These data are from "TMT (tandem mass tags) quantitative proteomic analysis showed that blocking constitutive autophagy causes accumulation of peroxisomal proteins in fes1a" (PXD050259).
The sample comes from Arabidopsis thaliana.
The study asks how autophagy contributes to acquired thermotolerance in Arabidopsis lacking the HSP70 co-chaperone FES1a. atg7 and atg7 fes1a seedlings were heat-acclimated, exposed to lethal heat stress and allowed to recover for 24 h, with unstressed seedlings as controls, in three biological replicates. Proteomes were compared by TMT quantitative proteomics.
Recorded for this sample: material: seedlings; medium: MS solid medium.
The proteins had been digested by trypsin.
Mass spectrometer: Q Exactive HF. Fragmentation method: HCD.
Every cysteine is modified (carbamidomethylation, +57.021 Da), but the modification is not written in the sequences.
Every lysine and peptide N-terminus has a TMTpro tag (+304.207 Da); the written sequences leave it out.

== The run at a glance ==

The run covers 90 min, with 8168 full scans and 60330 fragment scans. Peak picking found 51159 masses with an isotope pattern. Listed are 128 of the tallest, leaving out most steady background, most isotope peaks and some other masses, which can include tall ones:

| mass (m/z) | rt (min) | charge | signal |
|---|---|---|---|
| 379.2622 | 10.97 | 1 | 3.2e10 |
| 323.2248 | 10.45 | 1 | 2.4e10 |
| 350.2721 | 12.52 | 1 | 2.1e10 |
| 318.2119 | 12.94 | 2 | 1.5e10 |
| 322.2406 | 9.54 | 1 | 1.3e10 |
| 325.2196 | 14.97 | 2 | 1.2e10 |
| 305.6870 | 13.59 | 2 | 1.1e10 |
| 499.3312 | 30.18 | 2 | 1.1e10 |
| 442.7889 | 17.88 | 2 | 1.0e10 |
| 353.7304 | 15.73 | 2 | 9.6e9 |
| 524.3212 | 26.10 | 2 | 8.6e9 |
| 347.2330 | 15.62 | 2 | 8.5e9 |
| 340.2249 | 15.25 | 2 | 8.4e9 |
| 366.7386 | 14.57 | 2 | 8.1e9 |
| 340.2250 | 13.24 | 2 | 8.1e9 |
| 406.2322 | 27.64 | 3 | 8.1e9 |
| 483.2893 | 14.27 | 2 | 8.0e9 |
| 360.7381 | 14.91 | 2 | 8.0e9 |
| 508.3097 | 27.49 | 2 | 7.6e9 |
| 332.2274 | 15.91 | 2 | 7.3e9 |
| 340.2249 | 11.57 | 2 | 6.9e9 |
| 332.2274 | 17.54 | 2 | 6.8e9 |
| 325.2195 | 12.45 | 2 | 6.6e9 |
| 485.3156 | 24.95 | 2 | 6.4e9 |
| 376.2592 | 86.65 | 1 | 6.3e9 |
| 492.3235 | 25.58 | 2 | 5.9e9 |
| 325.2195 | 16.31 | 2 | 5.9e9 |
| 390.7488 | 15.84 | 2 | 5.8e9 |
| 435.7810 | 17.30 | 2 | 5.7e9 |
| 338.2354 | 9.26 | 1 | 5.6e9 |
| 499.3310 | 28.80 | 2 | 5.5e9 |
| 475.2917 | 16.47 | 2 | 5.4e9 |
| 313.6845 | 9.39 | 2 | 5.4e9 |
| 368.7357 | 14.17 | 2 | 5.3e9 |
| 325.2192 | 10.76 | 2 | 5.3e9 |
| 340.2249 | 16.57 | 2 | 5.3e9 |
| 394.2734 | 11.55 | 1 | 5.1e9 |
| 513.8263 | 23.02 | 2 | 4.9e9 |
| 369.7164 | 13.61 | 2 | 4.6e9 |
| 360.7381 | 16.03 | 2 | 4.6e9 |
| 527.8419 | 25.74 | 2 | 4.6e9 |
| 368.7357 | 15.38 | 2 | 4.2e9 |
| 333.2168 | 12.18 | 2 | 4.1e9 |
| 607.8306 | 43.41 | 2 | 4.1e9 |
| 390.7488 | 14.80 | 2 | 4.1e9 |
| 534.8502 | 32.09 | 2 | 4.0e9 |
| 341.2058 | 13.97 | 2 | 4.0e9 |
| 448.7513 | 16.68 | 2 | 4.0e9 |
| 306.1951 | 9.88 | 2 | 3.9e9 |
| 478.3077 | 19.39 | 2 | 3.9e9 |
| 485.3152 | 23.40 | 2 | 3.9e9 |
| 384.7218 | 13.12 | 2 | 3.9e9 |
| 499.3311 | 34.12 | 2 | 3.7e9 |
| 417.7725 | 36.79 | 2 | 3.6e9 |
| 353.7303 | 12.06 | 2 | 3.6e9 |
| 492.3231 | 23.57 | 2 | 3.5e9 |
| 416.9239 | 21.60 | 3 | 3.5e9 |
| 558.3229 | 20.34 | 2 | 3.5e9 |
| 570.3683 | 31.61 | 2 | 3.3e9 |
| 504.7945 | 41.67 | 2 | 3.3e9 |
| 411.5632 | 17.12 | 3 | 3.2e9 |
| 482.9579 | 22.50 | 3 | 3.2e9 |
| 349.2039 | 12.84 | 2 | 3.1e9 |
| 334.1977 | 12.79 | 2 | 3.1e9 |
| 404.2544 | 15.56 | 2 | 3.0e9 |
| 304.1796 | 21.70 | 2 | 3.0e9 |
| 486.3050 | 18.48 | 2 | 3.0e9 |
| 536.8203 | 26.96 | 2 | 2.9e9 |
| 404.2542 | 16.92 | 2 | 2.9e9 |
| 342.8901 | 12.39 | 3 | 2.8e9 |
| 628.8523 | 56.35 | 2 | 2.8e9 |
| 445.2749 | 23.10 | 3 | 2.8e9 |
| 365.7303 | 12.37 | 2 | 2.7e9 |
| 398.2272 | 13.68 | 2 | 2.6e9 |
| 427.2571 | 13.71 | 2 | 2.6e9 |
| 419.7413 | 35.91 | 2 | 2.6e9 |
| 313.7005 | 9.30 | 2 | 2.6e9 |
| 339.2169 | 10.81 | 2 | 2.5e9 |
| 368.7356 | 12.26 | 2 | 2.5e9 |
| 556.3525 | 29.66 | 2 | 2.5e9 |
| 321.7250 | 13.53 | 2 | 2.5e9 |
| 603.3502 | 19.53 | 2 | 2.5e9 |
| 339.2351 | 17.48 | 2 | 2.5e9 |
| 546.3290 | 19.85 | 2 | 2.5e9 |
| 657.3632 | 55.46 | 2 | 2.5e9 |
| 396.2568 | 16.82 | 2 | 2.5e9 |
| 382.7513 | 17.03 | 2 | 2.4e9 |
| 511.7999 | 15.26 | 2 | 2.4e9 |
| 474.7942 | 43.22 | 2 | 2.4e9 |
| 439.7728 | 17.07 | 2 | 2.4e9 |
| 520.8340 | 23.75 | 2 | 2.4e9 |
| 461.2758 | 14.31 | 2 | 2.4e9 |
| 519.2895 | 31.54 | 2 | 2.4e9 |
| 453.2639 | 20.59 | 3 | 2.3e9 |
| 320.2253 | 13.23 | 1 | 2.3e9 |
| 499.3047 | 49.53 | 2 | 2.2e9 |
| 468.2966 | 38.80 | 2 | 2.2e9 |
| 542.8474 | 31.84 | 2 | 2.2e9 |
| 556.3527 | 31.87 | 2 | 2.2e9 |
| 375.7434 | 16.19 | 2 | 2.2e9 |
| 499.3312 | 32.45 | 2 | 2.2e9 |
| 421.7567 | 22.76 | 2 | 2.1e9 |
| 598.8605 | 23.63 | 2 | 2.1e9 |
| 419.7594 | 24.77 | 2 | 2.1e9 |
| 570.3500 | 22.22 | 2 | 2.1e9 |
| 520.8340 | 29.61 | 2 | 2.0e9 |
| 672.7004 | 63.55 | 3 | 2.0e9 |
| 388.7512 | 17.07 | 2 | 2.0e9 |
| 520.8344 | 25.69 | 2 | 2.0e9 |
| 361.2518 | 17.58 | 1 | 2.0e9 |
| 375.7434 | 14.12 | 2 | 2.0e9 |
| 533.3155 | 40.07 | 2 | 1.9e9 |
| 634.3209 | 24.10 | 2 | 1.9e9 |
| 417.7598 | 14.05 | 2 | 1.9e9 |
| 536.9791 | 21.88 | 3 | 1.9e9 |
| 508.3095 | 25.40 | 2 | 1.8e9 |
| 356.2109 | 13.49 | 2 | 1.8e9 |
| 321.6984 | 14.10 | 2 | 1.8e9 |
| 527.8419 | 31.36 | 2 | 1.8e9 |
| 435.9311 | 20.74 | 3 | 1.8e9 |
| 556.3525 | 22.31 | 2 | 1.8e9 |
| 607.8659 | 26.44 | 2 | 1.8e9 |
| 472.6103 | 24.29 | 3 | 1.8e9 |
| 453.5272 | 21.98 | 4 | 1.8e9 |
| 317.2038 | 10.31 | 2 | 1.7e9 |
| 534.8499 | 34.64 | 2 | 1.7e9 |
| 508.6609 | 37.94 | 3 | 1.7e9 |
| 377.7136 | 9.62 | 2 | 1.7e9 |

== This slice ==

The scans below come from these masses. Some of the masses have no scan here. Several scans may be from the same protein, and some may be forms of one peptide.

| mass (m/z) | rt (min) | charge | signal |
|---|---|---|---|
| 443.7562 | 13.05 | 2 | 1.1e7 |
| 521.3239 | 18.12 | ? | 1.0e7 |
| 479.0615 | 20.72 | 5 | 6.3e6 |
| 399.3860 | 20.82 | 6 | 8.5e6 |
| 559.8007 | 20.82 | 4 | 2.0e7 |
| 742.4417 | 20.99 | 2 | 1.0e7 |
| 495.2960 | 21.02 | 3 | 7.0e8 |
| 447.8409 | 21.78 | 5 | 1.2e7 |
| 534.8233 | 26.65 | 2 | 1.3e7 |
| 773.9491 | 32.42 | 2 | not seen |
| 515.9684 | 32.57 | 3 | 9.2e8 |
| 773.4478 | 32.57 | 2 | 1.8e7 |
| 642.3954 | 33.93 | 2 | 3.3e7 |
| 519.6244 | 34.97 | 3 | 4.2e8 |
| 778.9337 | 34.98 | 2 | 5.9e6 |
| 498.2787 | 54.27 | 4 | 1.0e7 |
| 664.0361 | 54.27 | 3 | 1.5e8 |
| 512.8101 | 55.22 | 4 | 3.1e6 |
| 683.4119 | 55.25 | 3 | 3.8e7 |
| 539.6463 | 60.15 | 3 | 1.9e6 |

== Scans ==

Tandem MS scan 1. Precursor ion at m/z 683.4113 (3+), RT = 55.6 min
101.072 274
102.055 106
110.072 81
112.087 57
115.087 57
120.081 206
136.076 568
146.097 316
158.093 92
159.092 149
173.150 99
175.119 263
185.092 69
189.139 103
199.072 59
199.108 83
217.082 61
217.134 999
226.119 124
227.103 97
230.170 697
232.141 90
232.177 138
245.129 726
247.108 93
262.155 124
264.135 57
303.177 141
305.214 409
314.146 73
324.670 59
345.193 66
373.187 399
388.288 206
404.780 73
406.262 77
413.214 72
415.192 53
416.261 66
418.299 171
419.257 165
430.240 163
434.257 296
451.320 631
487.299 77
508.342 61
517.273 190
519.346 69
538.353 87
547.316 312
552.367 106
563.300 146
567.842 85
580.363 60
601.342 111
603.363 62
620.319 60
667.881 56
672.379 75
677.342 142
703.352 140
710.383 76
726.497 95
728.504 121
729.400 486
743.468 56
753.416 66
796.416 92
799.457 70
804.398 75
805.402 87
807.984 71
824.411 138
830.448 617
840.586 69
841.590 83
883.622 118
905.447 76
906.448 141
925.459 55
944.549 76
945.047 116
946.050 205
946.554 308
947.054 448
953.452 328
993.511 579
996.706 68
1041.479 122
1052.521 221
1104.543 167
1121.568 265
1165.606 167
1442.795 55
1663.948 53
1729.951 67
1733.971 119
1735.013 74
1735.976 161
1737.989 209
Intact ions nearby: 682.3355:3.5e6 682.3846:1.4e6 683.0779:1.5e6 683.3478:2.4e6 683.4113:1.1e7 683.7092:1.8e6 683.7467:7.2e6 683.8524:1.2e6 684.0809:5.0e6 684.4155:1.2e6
Explained peaks: 451.320 y_1 +K, 883.622 y_2 +K, 996.706 y_3 +I, 743.468 y_8^2, 807.984 y_9^2 +E, 434.257 b_1 +E, 563.300 b_2 +E, 620.319 b_3 +G, 677.342 b_4 +G, 824.411 b_5 +F, 953.452 b_6 +E, 1052.521 b_7 +V, 1165.606 b_8 +I, 799.457 b_9^2 +K, 406.262 a_1, 796.416 a_5, 925.459 a_6, 102.055 E immonium, 120.081 F immonium, 305.214 tag ion
What it could be:
- EEGGFEVIKK | 0.99
Probable second peptide in the scan: NQYDTDVTTWSPTGR, 3+, precursor 682.34. Ions: 175.119 y_1, 232.141 y_2, 430.240 y_4, 517.273 y_5, 547.316 b_2, 703.352 y_6, 710.383 b_3, 804.398 y_7, 905.447 y_8, 1041.479 b_6

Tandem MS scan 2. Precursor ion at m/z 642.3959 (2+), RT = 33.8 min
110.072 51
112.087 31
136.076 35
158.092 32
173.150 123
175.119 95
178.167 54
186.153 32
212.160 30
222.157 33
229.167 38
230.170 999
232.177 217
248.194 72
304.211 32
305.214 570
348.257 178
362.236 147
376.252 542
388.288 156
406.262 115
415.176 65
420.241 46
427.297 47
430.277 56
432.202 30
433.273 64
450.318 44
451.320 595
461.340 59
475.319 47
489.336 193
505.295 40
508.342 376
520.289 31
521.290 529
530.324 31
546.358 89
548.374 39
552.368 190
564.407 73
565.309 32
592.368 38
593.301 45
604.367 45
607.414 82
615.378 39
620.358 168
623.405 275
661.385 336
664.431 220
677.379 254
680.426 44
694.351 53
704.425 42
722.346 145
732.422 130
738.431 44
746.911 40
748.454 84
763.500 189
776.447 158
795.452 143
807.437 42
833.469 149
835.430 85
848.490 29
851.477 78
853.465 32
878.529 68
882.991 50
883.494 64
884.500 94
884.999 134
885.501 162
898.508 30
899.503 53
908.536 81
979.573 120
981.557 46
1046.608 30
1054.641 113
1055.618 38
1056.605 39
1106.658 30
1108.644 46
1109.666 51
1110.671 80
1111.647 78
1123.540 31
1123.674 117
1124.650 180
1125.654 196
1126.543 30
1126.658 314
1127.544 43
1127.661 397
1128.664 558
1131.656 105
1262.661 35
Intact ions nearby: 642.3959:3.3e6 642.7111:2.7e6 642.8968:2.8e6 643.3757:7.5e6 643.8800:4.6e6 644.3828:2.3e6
Explained peaks: 451.320 y_1 +K, 508.342 y_2 +G, 607.414 y_3 +V, 664.431 y_4 +G, 763.500 y_5 +V, 878.529 y_6 +D, 406.262 b_1 +T, 521.290 b_2 +D, 620.358 b_3 +V, 677.379 b_4 +G, 776.447 b_5 +V, 833.469 b_6 +G, 592.368 a_3, 748.454 a_5, 305.214 tag ion
What it could be:
- TDVGVGK | 0.99
Probable second peptide in the scan: GIEGATK, 2+, precursor 642.40. Ions: 475.319 b_2, 552.368 y_2, 623.405 y_3, 661.385 b_4, 680.426 y_4, 732.422 b_5

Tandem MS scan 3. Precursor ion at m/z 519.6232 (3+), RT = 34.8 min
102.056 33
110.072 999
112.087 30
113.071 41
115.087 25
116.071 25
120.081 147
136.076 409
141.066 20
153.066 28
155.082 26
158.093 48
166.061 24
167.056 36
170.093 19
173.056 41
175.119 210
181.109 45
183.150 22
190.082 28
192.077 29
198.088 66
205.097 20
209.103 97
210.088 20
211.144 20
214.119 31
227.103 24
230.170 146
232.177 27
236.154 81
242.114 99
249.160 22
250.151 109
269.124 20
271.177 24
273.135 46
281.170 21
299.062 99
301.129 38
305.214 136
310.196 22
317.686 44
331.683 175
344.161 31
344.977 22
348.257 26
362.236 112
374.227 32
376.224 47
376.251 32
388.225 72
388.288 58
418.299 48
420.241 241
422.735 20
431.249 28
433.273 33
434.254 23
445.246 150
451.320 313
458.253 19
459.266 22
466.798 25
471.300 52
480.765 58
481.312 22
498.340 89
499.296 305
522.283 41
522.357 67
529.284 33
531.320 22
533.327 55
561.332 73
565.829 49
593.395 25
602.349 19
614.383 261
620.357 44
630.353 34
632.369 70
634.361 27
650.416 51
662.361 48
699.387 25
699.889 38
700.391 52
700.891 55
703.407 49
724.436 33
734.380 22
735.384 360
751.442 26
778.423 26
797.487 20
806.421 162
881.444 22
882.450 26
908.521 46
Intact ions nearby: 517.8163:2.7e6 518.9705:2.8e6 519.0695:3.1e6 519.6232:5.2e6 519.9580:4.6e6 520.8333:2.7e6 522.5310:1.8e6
Explained peaks: 451.320 y_1 +K, 614.383 y_2 +Y, 751.442 y_3 +H, 376.224 y_3^2, 420.241 b_1 +D, 533.327 b_2 +I, 620.357 b_3 +S, 735.384 b_4 +D, 806.421 b_5 +A, 602.349 b_3-H2O, 778.423 a_5, 110.072 H immonium, 136.076 Y immonium, 305.214 tag ion
What it could be:
- DISDAHYK | 0.99

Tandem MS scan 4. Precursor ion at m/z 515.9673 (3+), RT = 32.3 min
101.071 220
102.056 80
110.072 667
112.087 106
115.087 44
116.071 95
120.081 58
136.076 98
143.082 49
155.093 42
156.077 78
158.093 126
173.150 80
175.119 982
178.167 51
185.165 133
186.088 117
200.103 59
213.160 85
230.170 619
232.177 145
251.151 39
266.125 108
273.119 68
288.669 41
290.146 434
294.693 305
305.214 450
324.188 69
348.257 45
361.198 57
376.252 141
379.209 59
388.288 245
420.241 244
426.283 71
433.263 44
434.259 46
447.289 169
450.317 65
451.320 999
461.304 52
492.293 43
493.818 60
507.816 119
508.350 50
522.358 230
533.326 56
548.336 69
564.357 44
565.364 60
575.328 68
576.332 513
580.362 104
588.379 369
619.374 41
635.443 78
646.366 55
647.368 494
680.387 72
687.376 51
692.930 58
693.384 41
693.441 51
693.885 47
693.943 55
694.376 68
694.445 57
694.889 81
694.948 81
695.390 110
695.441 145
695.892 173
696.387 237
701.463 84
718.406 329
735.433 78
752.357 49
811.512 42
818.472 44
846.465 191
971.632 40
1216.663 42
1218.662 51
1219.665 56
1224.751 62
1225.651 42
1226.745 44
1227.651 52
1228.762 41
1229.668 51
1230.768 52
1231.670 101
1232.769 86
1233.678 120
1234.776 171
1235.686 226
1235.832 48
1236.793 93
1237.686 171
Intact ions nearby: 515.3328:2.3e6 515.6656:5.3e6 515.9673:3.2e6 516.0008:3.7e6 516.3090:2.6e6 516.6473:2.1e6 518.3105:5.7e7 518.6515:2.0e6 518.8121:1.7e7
Explained peaks: 175.119 y_1 +R, 290.146 y_2 +D, 752.357 y_6, 426.283 b_3^2 +GKG, 507.816 b_4^2 +Y, 564.357 b_5^2 +L, 158.093 y_1-NH3, 273.119 y_2-NH3, 102.056 E immonium, 112.087 R-NH3 immonium, 136.076 Y immonium, 305.214 tag ion
What it could be:
- GKGYLEDR | 0.90
Probable second peptide in the scan: AAEAAQLHK, 3+, precursor 516.31. Ions: 447.289 b_2, 451.320 y_1, 576.332 b_3, 588.379 y_2, 647.368 b_4, 701.463 y_3, 718.406 b_5, 846.465 b_6

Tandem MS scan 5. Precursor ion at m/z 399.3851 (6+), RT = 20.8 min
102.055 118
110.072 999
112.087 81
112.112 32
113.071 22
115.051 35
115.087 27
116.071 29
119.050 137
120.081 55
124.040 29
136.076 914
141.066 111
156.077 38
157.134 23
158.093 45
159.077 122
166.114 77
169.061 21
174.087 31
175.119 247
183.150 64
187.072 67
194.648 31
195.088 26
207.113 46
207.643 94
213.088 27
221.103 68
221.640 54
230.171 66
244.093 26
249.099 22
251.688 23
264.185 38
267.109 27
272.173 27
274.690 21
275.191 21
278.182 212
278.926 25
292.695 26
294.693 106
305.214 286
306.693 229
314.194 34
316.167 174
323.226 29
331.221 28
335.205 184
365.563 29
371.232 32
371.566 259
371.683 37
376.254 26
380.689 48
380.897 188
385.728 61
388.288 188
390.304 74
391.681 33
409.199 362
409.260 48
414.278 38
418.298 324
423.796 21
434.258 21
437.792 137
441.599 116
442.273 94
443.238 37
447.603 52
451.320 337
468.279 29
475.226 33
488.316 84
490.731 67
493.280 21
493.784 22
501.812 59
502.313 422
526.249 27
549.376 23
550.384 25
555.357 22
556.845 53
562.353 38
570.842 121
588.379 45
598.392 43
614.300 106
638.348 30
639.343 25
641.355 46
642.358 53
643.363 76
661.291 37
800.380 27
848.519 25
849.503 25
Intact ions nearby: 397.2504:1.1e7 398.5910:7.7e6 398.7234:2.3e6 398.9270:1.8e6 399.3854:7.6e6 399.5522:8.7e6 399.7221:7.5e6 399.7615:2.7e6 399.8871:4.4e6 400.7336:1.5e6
Explained peaks: 175.119 y_1 +R, 331.221 y_2 +R, 166.114 y_2^2, 316.167 y_5^2 +GNE, 380.689 y_6^2 +E, 409.199 y_7^2 +G, 490.731 y_8^2 +Y, 526.249 y_9^2 +A, 442.273 b_1 +H, 221.640 b_1^2, 437.792 b_2^2 +K, 502.313 b_3^2 +E, 570.842 b_4^2 +H, 380.897 b_4^3, 447.603 b_6^3 +IS, 158.093 y_1-NH3, 314.194 y_2-NH3, 443.238 y_3-NH3, 614.300 y_5-NH3, 371.683 y_6-H2O^2, 414.278 a_1, 141.066 internal SA-H2O, 159.077 internal SA, 169.061 internal GE-H2O, 187.072 internal GE, 244.093 internal NE, 249.099 internal EH-H2O, 267.109 internal EH, 562.353 internal KE, 102.055 E immonium, 110.072 H immonium, 112.087 R-NH3 immonium, 136.076 Y immonium, 305.214 tag ion
What it could be:
- HKEHISAYGEGNERR | 0.99

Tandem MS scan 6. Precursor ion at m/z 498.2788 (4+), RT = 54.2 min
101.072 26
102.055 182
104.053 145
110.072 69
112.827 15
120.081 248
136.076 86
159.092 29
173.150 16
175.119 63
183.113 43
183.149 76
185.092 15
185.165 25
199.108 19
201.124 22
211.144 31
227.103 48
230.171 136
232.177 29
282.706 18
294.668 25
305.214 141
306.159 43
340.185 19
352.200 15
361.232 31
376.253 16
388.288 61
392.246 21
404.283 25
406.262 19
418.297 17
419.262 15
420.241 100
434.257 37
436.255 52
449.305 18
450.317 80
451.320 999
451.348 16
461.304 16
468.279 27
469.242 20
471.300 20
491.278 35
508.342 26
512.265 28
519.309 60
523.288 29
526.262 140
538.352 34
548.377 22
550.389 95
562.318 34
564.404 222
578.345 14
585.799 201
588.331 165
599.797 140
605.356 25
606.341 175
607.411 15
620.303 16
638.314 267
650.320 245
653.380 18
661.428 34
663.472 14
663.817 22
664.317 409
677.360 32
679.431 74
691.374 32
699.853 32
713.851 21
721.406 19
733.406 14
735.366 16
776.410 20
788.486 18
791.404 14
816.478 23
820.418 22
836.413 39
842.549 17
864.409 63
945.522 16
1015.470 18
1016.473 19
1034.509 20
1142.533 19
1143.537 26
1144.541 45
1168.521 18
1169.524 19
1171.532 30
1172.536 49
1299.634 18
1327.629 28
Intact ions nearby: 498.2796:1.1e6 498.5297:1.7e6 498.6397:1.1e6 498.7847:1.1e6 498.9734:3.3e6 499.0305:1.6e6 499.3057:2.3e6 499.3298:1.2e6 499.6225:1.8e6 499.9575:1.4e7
Explained peaks: 451.320 y_1 +K, 564.404 y_2 +I, 282.706 y_2^2, 663.472 y_3 +V, 392.246 b_1 +S, 523.288 b_2 +M, 469.242 b_5^2 +REE, 526.262 b_7^2 +GG, 599.797 b_8^2 +F, 1327.629 b_9 +E, 664.317 b_9^2, 713.851 b_10^2 +V, 791.404 b_4-NH3, 1299.634 a_9, 102.055 E immonium, 104.053 M immonium, 120.081 F immonium, 305.214 tag ion
What it could be:
- SMREEGGFEVIK | 0.99

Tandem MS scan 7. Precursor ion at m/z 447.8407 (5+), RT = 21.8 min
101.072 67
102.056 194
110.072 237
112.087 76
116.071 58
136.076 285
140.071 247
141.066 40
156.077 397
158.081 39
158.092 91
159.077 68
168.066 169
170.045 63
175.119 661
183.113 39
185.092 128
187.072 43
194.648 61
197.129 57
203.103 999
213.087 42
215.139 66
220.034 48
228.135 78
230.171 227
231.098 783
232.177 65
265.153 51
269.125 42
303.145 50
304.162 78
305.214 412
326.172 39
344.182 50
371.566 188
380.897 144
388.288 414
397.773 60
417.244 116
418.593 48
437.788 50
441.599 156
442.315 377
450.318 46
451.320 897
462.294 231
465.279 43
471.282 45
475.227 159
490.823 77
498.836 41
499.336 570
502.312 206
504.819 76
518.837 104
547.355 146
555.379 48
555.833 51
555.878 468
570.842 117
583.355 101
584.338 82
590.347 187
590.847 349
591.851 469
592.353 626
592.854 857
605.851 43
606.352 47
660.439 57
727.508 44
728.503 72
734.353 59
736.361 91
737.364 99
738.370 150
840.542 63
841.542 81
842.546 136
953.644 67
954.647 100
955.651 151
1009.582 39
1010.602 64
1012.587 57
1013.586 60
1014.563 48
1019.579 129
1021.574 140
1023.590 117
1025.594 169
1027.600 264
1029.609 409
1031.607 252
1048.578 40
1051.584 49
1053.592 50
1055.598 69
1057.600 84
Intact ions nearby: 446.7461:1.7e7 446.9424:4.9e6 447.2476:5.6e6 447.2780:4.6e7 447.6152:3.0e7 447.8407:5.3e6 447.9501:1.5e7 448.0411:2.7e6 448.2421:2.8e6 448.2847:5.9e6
Against scan 5, the neutral mass is about 156.10 Da lighter. The peaks in common include scan 5's b_2^2, b_3^2, b_4^2, b_4^3 and y_1.
Explained peaks: 175.119 y_1 +R, 304.162 y_2 +E, 475.227 y_4 +GN, 437.788 b_2^2 +HK, 502.312 b_3^2 +E, 570.842 b_4^2 +H, 380.897 b_4^3, 418.593 b_5^3 +I, 471.282 b_7^3 +SA, 158.092 y_1-NH3, 102.056 E immonium, 110.072 H immonium, 112.087 R-NH3 immonium, 136.076 Y immonium, 305.214 tag ion
What it could be:
- HKEHISAYGEGNER | 0.90

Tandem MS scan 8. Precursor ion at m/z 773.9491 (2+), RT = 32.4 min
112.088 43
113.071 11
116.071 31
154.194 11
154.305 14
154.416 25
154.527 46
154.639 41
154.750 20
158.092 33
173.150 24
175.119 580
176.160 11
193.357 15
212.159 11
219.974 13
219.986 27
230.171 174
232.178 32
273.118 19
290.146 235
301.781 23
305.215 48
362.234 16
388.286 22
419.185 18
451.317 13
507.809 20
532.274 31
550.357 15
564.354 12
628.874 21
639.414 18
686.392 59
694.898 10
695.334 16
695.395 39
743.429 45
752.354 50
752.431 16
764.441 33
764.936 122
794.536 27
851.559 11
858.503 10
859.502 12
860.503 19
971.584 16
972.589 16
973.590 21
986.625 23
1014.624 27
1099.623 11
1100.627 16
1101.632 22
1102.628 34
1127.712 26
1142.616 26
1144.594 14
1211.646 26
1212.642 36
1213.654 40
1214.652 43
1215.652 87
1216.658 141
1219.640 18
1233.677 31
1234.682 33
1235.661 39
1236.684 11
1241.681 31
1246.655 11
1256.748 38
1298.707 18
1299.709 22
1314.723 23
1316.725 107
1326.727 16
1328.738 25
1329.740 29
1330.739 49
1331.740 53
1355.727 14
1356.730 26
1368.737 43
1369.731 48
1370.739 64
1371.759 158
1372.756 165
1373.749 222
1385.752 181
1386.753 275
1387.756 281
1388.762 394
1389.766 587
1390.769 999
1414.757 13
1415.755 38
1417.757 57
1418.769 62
Explained peaks: 175.119 y_1 +R, 290.146 y_2 +D, 419.185 y_3 +E, 532.274 y_4 +L, 695.334 y_5 +Y, 752.354 y_6 +G, 362.234 b_1 +G, 794.536 b_2 +K, 851.559 b_3 +G, 1014.624 b_4 +Y, 507.809 b_4^2, 1127.712 b_5 +L, 564.354 b_5^2, 1256.748 b_6 +E, 628.874 b_6^2, 1371.759 b_7 +D, 686.392 b_7^2, 158.092 y_1-NH3, 273.118 y_2-NH3, 986.625 a_4, 764.441 precursor-H2O^2, 764.936 precursor-NH3^2, 112.088 R-NH3 immonium, 305.215 tag ion, 1372.756 b_7 M+1, 1373.749 b_7 M+2
What it could be:
- GKGYLEDR picked at isotope +1 | 0.99

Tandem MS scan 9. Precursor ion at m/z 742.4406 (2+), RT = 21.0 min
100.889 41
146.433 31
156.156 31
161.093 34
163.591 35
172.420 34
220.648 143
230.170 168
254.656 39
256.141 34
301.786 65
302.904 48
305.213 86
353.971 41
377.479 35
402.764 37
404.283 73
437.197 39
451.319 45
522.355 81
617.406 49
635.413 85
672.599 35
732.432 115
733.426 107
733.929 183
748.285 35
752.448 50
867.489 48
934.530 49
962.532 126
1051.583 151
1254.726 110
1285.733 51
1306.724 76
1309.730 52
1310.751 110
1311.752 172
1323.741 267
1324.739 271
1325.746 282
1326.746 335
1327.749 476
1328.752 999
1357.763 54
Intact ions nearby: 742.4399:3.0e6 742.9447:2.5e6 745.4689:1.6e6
Explained peaks: 451.319 y_1 +K, 522.355 y_2 +A, 752.448 y_4 +TE, 404.283 b_1 +V, 617.406 b_3 +GR, 732.432 b_4 +D, 962.532 b_6 +TE, 934.530 a_6, 733.426 precursor-H2O^2, 733.929 precursor-NH3^2, 305.213 tag ion
What it could be:
- VGRDTEAK | 0.98

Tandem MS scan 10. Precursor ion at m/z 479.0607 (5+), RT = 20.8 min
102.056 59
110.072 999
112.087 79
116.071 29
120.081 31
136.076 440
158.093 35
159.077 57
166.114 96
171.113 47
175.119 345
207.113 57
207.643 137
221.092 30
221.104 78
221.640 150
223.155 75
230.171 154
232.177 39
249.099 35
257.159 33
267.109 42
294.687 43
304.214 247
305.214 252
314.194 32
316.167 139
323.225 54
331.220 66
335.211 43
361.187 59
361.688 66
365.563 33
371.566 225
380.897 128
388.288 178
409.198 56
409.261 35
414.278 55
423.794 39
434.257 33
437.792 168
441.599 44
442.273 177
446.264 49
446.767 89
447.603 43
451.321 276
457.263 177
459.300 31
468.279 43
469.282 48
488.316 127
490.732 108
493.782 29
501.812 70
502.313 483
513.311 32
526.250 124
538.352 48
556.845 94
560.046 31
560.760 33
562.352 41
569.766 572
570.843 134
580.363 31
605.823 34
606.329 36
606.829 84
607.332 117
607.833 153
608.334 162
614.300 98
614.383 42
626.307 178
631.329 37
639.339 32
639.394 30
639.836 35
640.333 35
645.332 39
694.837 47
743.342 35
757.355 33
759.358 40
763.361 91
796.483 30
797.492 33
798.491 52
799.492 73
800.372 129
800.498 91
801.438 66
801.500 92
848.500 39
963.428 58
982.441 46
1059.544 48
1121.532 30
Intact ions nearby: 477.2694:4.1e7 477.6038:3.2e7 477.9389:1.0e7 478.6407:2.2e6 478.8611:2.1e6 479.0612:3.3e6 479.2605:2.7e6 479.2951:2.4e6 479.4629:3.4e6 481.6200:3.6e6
The same neutral mass as scan 5, at another charge and at about the same time. The peaks in common include that scan's b_6^3, y_1, y_2, y_2^2, y_5^2, y_7^2, y_8^2 and y_9^2.
Explained peaks: 175.119 y_1 +R, 331.220 y_2 +R, 166.114 y_2^2, 631.329 y_5 +GNE, 316.167 y_5^2, 409.198 y_7^2 +GE, 490.732 y_8^2 +Y, 526.250 y_9^2 +A, 569.766 y_10^2 +S, 626.307 y_11^2 +I, 694.837 y_12^2 +H, 759.358 y_13^2 +E, 442.273 b_1 +H, 221.640 b_1^2, 437.792 b_2^2 +K, 502.313 b_3^2 +E, 335.211 b_3^3, 570.843 b_4^2 +H, 380.897 b_4^3, 447.603 b_6^3 +IS, 158.093 y_1-NH3, 314.194 y_2-NH3, 614.300 y_5-NH3, 743.342 y_6-NH3, 800.372 y_7-NH3, 963.428 y_8-NH3, 560.760 y_10-H2O^2, 414.278 a_1, 159.077 internal SA, 221.092 internal YG, 249.099 internal EH-H2O, 267.109 internal EH, 562.352 internal KE, 102.056 E immonium, 110.072 H immonium, 112.087 R-NH3 immonium, 136.076 Y immonium, 305.214 tag ion
What it could be:
- HKEHISAYGEGNERR | 0.99

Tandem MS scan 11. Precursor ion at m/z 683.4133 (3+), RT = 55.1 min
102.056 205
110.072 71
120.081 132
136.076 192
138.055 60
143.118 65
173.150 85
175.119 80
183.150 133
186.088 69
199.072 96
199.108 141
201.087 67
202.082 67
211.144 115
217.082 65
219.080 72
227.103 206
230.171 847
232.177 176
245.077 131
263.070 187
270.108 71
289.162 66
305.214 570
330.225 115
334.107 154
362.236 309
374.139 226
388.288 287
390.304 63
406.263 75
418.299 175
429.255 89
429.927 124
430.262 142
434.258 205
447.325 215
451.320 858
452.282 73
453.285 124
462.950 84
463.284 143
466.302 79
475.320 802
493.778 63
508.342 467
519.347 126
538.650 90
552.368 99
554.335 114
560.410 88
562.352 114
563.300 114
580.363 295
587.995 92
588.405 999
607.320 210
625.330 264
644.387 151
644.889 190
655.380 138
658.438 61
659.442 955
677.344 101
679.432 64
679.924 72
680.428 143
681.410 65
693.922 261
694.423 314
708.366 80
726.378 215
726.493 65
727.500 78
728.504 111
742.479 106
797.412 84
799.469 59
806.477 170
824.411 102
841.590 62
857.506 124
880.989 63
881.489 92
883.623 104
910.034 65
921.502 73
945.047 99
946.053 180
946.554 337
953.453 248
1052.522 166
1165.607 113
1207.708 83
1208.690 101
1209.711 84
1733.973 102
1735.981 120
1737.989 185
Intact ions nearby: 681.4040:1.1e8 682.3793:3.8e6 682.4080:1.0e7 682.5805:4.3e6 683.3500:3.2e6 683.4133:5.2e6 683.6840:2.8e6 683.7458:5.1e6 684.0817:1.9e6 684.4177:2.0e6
The same precursor as scan 1. Recurring here: scan 1's b_2, b_4, b_5, b_6, b_7, b_8, y_1 and y_2.
Explained peaks: 451.320 y_1 +K, 883.623 y_2 +K, 434.258 b_1 +E, 563.300 b_2 +E, 677.344 b_4 +GG, 824.411 b_5 +F, 953.453 b_6 +E, 1052.522 b_7 +V, 1165.607 b_8 +I, 406.263 a_1, 102.056 E immonium, 120.081 F immonium, 305.214 tag ion
What it could be:
- EEGGFEVIKK | 0.90

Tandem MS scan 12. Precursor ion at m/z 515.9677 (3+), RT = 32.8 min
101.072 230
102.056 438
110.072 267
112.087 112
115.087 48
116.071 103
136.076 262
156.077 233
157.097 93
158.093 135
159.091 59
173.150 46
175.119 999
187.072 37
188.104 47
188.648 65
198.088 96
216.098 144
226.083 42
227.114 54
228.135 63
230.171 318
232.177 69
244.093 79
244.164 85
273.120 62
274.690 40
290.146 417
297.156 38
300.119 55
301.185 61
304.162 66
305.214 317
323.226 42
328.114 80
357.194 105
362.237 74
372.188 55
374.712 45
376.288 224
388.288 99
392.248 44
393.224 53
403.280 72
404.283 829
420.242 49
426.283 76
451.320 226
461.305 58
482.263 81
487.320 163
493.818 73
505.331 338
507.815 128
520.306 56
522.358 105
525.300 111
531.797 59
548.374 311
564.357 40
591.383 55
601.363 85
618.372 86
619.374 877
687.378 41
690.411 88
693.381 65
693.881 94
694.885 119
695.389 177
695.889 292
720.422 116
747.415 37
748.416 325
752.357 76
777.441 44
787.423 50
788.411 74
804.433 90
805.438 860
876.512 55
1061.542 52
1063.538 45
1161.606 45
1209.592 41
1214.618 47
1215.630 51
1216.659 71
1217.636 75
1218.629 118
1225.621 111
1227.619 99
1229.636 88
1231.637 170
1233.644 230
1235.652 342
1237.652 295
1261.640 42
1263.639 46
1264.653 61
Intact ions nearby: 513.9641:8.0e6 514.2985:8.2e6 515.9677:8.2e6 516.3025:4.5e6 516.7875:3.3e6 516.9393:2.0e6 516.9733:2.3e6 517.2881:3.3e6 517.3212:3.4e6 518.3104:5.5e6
Same precursor as scan 4. Shared peaks include scan 4's b_3^2, b_4^2, b_5^2, y_1, y_2 and y_6.
Explained peaks: 175.119 y_1 +R, 290.146 y_2 +D, 752.357 y_6, 362.237 b_1 +G, 426.283 b_3^2 +KG, 507.815 b_4^2 +Y, 564.357 b_5^2 +L, 158.093 y_1-NH3, 273.120 y_2-NH3, 102.056 E immonium, 112.087 R-NH3 immonium, 136.076 Y immonium, 305.214 tag ion
What it could be:
- GKGYLEDR | 0.99

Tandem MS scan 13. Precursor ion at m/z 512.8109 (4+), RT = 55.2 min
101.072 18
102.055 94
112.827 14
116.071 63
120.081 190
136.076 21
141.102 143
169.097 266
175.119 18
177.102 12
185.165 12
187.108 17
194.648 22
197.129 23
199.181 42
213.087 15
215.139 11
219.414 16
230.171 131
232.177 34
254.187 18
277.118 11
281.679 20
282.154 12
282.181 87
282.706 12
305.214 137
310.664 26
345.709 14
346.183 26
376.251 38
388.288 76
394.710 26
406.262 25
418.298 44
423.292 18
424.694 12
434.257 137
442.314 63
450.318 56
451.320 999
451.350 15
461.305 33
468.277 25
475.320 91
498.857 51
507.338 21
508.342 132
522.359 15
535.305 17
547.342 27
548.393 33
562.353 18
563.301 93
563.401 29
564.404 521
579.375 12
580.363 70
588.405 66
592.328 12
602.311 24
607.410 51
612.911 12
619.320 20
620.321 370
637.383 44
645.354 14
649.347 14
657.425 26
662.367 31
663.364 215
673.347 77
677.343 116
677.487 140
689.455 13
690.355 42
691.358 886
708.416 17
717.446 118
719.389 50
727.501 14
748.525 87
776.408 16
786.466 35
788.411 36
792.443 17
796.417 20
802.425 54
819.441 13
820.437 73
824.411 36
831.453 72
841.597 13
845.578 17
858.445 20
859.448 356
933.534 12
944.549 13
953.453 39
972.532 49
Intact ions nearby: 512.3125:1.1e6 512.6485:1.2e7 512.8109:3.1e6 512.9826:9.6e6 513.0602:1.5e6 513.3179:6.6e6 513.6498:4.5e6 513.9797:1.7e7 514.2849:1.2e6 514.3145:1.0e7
The same neutral mass as scan 1, in a different charge state and at about the same time. Shared peaks include scan 1's b_1, b_2, b_3, b_4, b_5, b_6 and y_1.
Explained peaks: 451.320 y_1 +K, 442.314 y_2^2 +K, 498.857 y_3^2 +I, 548.393 y_4^2 +V, 612.911 y_5^2 +E, 434.257 b_1 +E, 563.301 b_2 +E, 620.321 b_3 +G, 677.343 b_4 +G, 824.411 b_5 +F, 953.453 b_6 +E, 602.311 b_3-H2O, 406.262 a_1, 535.305 a_2, 592.328 a_3, 649.347 a_4, 796.417 a_5, 102.055 E immonium, 120.081 F immonium, 305.214 tag ion
What it could be:
- EEGGFEVIKK | 0.99
Probable second peptide in the scan: EEGAPALLK, 3+, precursor 512.65. Ions: 564.404 y_2, 677.487 y_3, 691.358 b_4, 748.525 y_4, 788.411 b_5, 845.578 y_5, 859.448 b_6, 972.532 b_7

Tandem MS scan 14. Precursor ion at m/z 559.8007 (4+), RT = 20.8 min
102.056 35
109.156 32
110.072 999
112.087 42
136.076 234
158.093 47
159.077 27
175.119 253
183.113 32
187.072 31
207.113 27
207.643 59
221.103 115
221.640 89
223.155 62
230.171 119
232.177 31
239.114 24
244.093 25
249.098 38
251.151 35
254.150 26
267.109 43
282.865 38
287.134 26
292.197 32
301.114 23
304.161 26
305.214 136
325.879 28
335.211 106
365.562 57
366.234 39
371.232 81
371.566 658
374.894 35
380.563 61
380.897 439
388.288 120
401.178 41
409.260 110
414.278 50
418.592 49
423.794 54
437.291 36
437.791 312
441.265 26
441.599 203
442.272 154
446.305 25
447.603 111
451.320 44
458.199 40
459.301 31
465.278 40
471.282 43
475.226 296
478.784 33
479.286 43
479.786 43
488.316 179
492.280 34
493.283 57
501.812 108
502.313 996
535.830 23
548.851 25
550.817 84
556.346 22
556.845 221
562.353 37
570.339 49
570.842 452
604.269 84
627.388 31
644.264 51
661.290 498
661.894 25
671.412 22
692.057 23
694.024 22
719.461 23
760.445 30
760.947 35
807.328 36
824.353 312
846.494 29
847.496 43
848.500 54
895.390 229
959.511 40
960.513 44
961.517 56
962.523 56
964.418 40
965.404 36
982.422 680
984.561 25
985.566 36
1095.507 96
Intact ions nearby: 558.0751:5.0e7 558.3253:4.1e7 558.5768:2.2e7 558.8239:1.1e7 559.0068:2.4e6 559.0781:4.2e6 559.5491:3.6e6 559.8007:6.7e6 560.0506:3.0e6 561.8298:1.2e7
Explained peaks: 175.119 y_1 +R, 304.161 y_2 +E, 475.226 y_4 +GN, 604.269 y_5 +E, 661.290 y_6 +G, 824.353 y_7 +Y, 895.390 y_8 +A, 982.422 y_9 +S, 1095.507 y_10 +I, 442.272 b_1 +H, 221.640 b_1^2, 437.791 b_2^2 +K, 292.197 b_2^3, 502.313 b_3^2 +E, 335.211 b_3^3, 570.842 b_4^2 +H, 380.897 b_4^3, 627.388 b_5^2 +I, 418.592 b_5^3, 447.603 b_6^3 +S, 471.282 b_7^3 +A, 158.093 y_1-NH3, 287.134 y_2-NH3, 401.178 y_3-NH3, 458.199 y_4-NH3, 644.264 y_6-NH3, 807.328 y_7-NH3, 964.418 y_9-H2O, 965.404 y_9-NH3, 661.894 b_6-H2O^2, 414.278 a_1, 159.077 internal SA, 187.072 internal GE, 223.155 internal HI-CO, 239.114 internal EH-CO, 244.093 internal NE, 249.098 internal EH-H2O, 251.151 internal HI, 267.109 internal EH, 301.114 internal EGN, 562.353 internal KE, 102.056 E immonium, 110.072 H immonium, 112.087 R-NH3 immonium, 136.076 Y immonium, 305.214 tag ion
What it could be:
- HKEHISAYGEGNER picked at isotope +1 | 0.99

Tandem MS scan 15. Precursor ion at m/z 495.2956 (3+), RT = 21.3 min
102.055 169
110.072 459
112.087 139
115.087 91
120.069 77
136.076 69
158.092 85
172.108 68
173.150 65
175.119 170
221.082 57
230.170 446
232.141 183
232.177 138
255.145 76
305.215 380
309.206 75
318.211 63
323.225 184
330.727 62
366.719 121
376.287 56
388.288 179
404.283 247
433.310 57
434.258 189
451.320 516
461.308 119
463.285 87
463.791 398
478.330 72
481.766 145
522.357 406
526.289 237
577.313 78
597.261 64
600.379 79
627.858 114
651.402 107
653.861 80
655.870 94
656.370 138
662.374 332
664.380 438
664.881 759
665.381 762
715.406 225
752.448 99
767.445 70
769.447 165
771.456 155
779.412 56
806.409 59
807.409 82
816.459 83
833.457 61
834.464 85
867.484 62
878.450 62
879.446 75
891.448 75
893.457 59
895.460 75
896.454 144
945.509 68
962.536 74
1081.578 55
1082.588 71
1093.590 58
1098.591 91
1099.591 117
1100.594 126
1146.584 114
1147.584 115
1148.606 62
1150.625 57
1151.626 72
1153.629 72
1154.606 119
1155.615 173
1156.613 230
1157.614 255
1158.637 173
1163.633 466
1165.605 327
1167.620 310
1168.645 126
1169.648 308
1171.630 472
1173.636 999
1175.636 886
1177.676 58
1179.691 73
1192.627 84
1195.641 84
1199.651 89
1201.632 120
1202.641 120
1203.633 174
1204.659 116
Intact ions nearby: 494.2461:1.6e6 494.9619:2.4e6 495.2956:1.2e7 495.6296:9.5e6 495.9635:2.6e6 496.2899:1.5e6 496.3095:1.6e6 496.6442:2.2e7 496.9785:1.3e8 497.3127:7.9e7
Same neutral mass as scan 9, in a different charge state and at about the same time. Shared peaks include scan 9's b_1, b_6, y_1, y_2 and y_4.
Explained peaks: 451.320 y_1 +K, 522.357 y_2 +A, 651.402 y_3 +E, 752.448 y_4 +T, 867.484 y_5 +D, 404.283 b_1 +V, 461.308 b_2 +G, 309.206 b_3^2 +R, 366.719 b_4^2 +D, 962.536 b_6 +TE, 481.766 b_6^2, 600.379 b_3-NH3, 715.406 b_4-NH3, 816.459 b_5-NH3, 945.509 b_6-NH3, 376.287 a_1, 433.310 a_2, 102.055 E immonium, 112.087 R-NH3 immonium, 305.215 tag ion
What it could be:
- VGRDTEAK | 0.90

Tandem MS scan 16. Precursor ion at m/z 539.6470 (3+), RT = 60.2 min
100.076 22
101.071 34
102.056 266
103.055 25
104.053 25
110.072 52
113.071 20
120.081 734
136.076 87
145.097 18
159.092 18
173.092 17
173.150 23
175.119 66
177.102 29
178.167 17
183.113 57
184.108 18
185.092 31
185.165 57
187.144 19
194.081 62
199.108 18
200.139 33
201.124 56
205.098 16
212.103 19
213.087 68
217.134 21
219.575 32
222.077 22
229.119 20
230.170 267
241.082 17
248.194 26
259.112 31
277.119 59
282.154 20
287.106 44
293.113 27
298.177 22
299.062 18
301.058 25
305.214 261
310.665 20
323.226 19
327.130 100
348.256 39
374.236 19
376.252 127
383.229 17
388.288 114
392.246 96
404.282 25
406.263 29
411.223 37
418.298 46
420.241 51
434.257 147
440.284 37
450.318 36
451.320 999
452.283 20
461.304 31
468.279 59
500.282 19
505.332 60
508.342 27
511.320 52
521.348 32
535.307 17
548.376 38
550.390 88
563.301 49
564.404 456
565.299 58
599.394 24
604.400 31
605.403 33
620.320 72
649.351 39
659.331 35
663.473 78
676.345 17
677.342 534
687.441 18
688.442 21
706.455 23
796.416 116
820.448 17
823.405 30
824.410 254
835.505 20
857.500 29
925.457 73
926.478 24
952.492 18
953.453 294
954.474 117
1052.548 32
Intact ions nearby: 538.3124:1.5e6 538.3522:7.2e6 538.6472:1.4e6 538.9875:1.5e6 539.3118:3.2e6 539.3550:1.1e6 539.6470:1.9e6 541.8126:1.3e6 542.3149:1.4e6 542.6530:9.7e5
Explained peaks: 451.320 y_1 +K, 564.404 y_2 +I, 663.473 y_3 +V, 434.257 b_1 +E, 563.301 b_2 +E, 620.320 b_3 +G, 677.342 b_4 +G, 824.410 b_5 +F, 953.453 b_6 +E, 659.331 b_4-H2O, 406.263 a_1, 535.307 a_2, 649.351 a_4, 796.416 a_5, 925.457 a_6, 177.102 internal GF-CO, 201.124 internal EV-CO, 205.098 internal GF, 229.119 internal EV, 277.119 internal FE, 102.056 E immonium, 120.081 F immonium, 305.214 tag ion
What it could be:
- EEGGFEVIK picked at isotope +1 | 0.99

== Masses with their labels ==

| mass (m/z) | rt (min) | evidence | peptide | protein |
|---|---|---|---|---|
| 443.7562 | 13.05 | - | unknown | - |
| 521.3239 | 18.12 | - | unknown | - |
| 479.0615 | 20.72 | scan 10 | HKEHISAYGEGNERR | GLN2 (or a close relative) |
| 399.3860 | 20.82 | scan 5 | HKEHISAYGEGNERR | GLN2 (or a close relative) |
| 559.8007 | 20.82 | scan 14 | HKEHISAYGEGNER picked at isotope +1 | GLN2 (or a close relative) |
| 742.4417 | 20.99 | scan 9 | VGRDTEAK | GLN2 |
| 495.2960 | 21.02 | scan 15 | VGRDTEAK | GLN2 |
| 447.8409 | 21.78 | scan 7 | HKEHISAYGEGNER | GLN2 (or a close relative) |
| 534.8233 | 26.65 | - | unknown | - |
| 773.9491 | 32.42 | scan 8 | GKGYLEDR picked at isotope +1 | GLN2 |
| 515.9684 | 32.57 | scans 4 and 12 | GKGYLEDR | GLN2 |
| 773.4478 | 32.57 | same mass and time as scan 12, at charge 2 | GKGYLEDR | GLN2 |
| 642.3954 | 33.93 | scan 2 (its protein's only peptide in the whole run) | TDVGVGK | RD22 (rests on one peptide) |
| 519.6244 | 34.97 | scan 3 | DISDAHYK | GLN2 |
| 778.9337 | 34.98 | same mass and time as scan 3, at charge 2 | DISDAHYK | GLN2 |
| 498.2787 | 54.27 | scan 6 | SMREEGGFEVIK | GLN2 |
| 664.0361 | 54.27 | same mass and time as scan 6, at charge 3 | SMREEGGFEVIK | GLN2 |
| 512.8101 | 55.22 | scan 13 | EEGGFEVIKK | GLN2 |
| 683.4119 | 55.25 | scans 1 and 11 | EEGGFEVIKK | GLN2 |
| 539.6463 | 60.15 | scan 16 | EEGGFEVIK picked at isotope +1 | GLN2 |

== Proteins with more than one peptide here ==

- Scans 1, 3, 4, 5, 6, 7, 8, 9, 10, 11, 12, 13, 14, 15 and 16: 8 peptides of Glutamine synthetase, chloroplastic/mitochondrial (GLN2, Q43127). These scans cover residues 228-235, 314-326, 335-349 and 375-390 of its 430 residues. 2 of the peptides could also come from a close relative.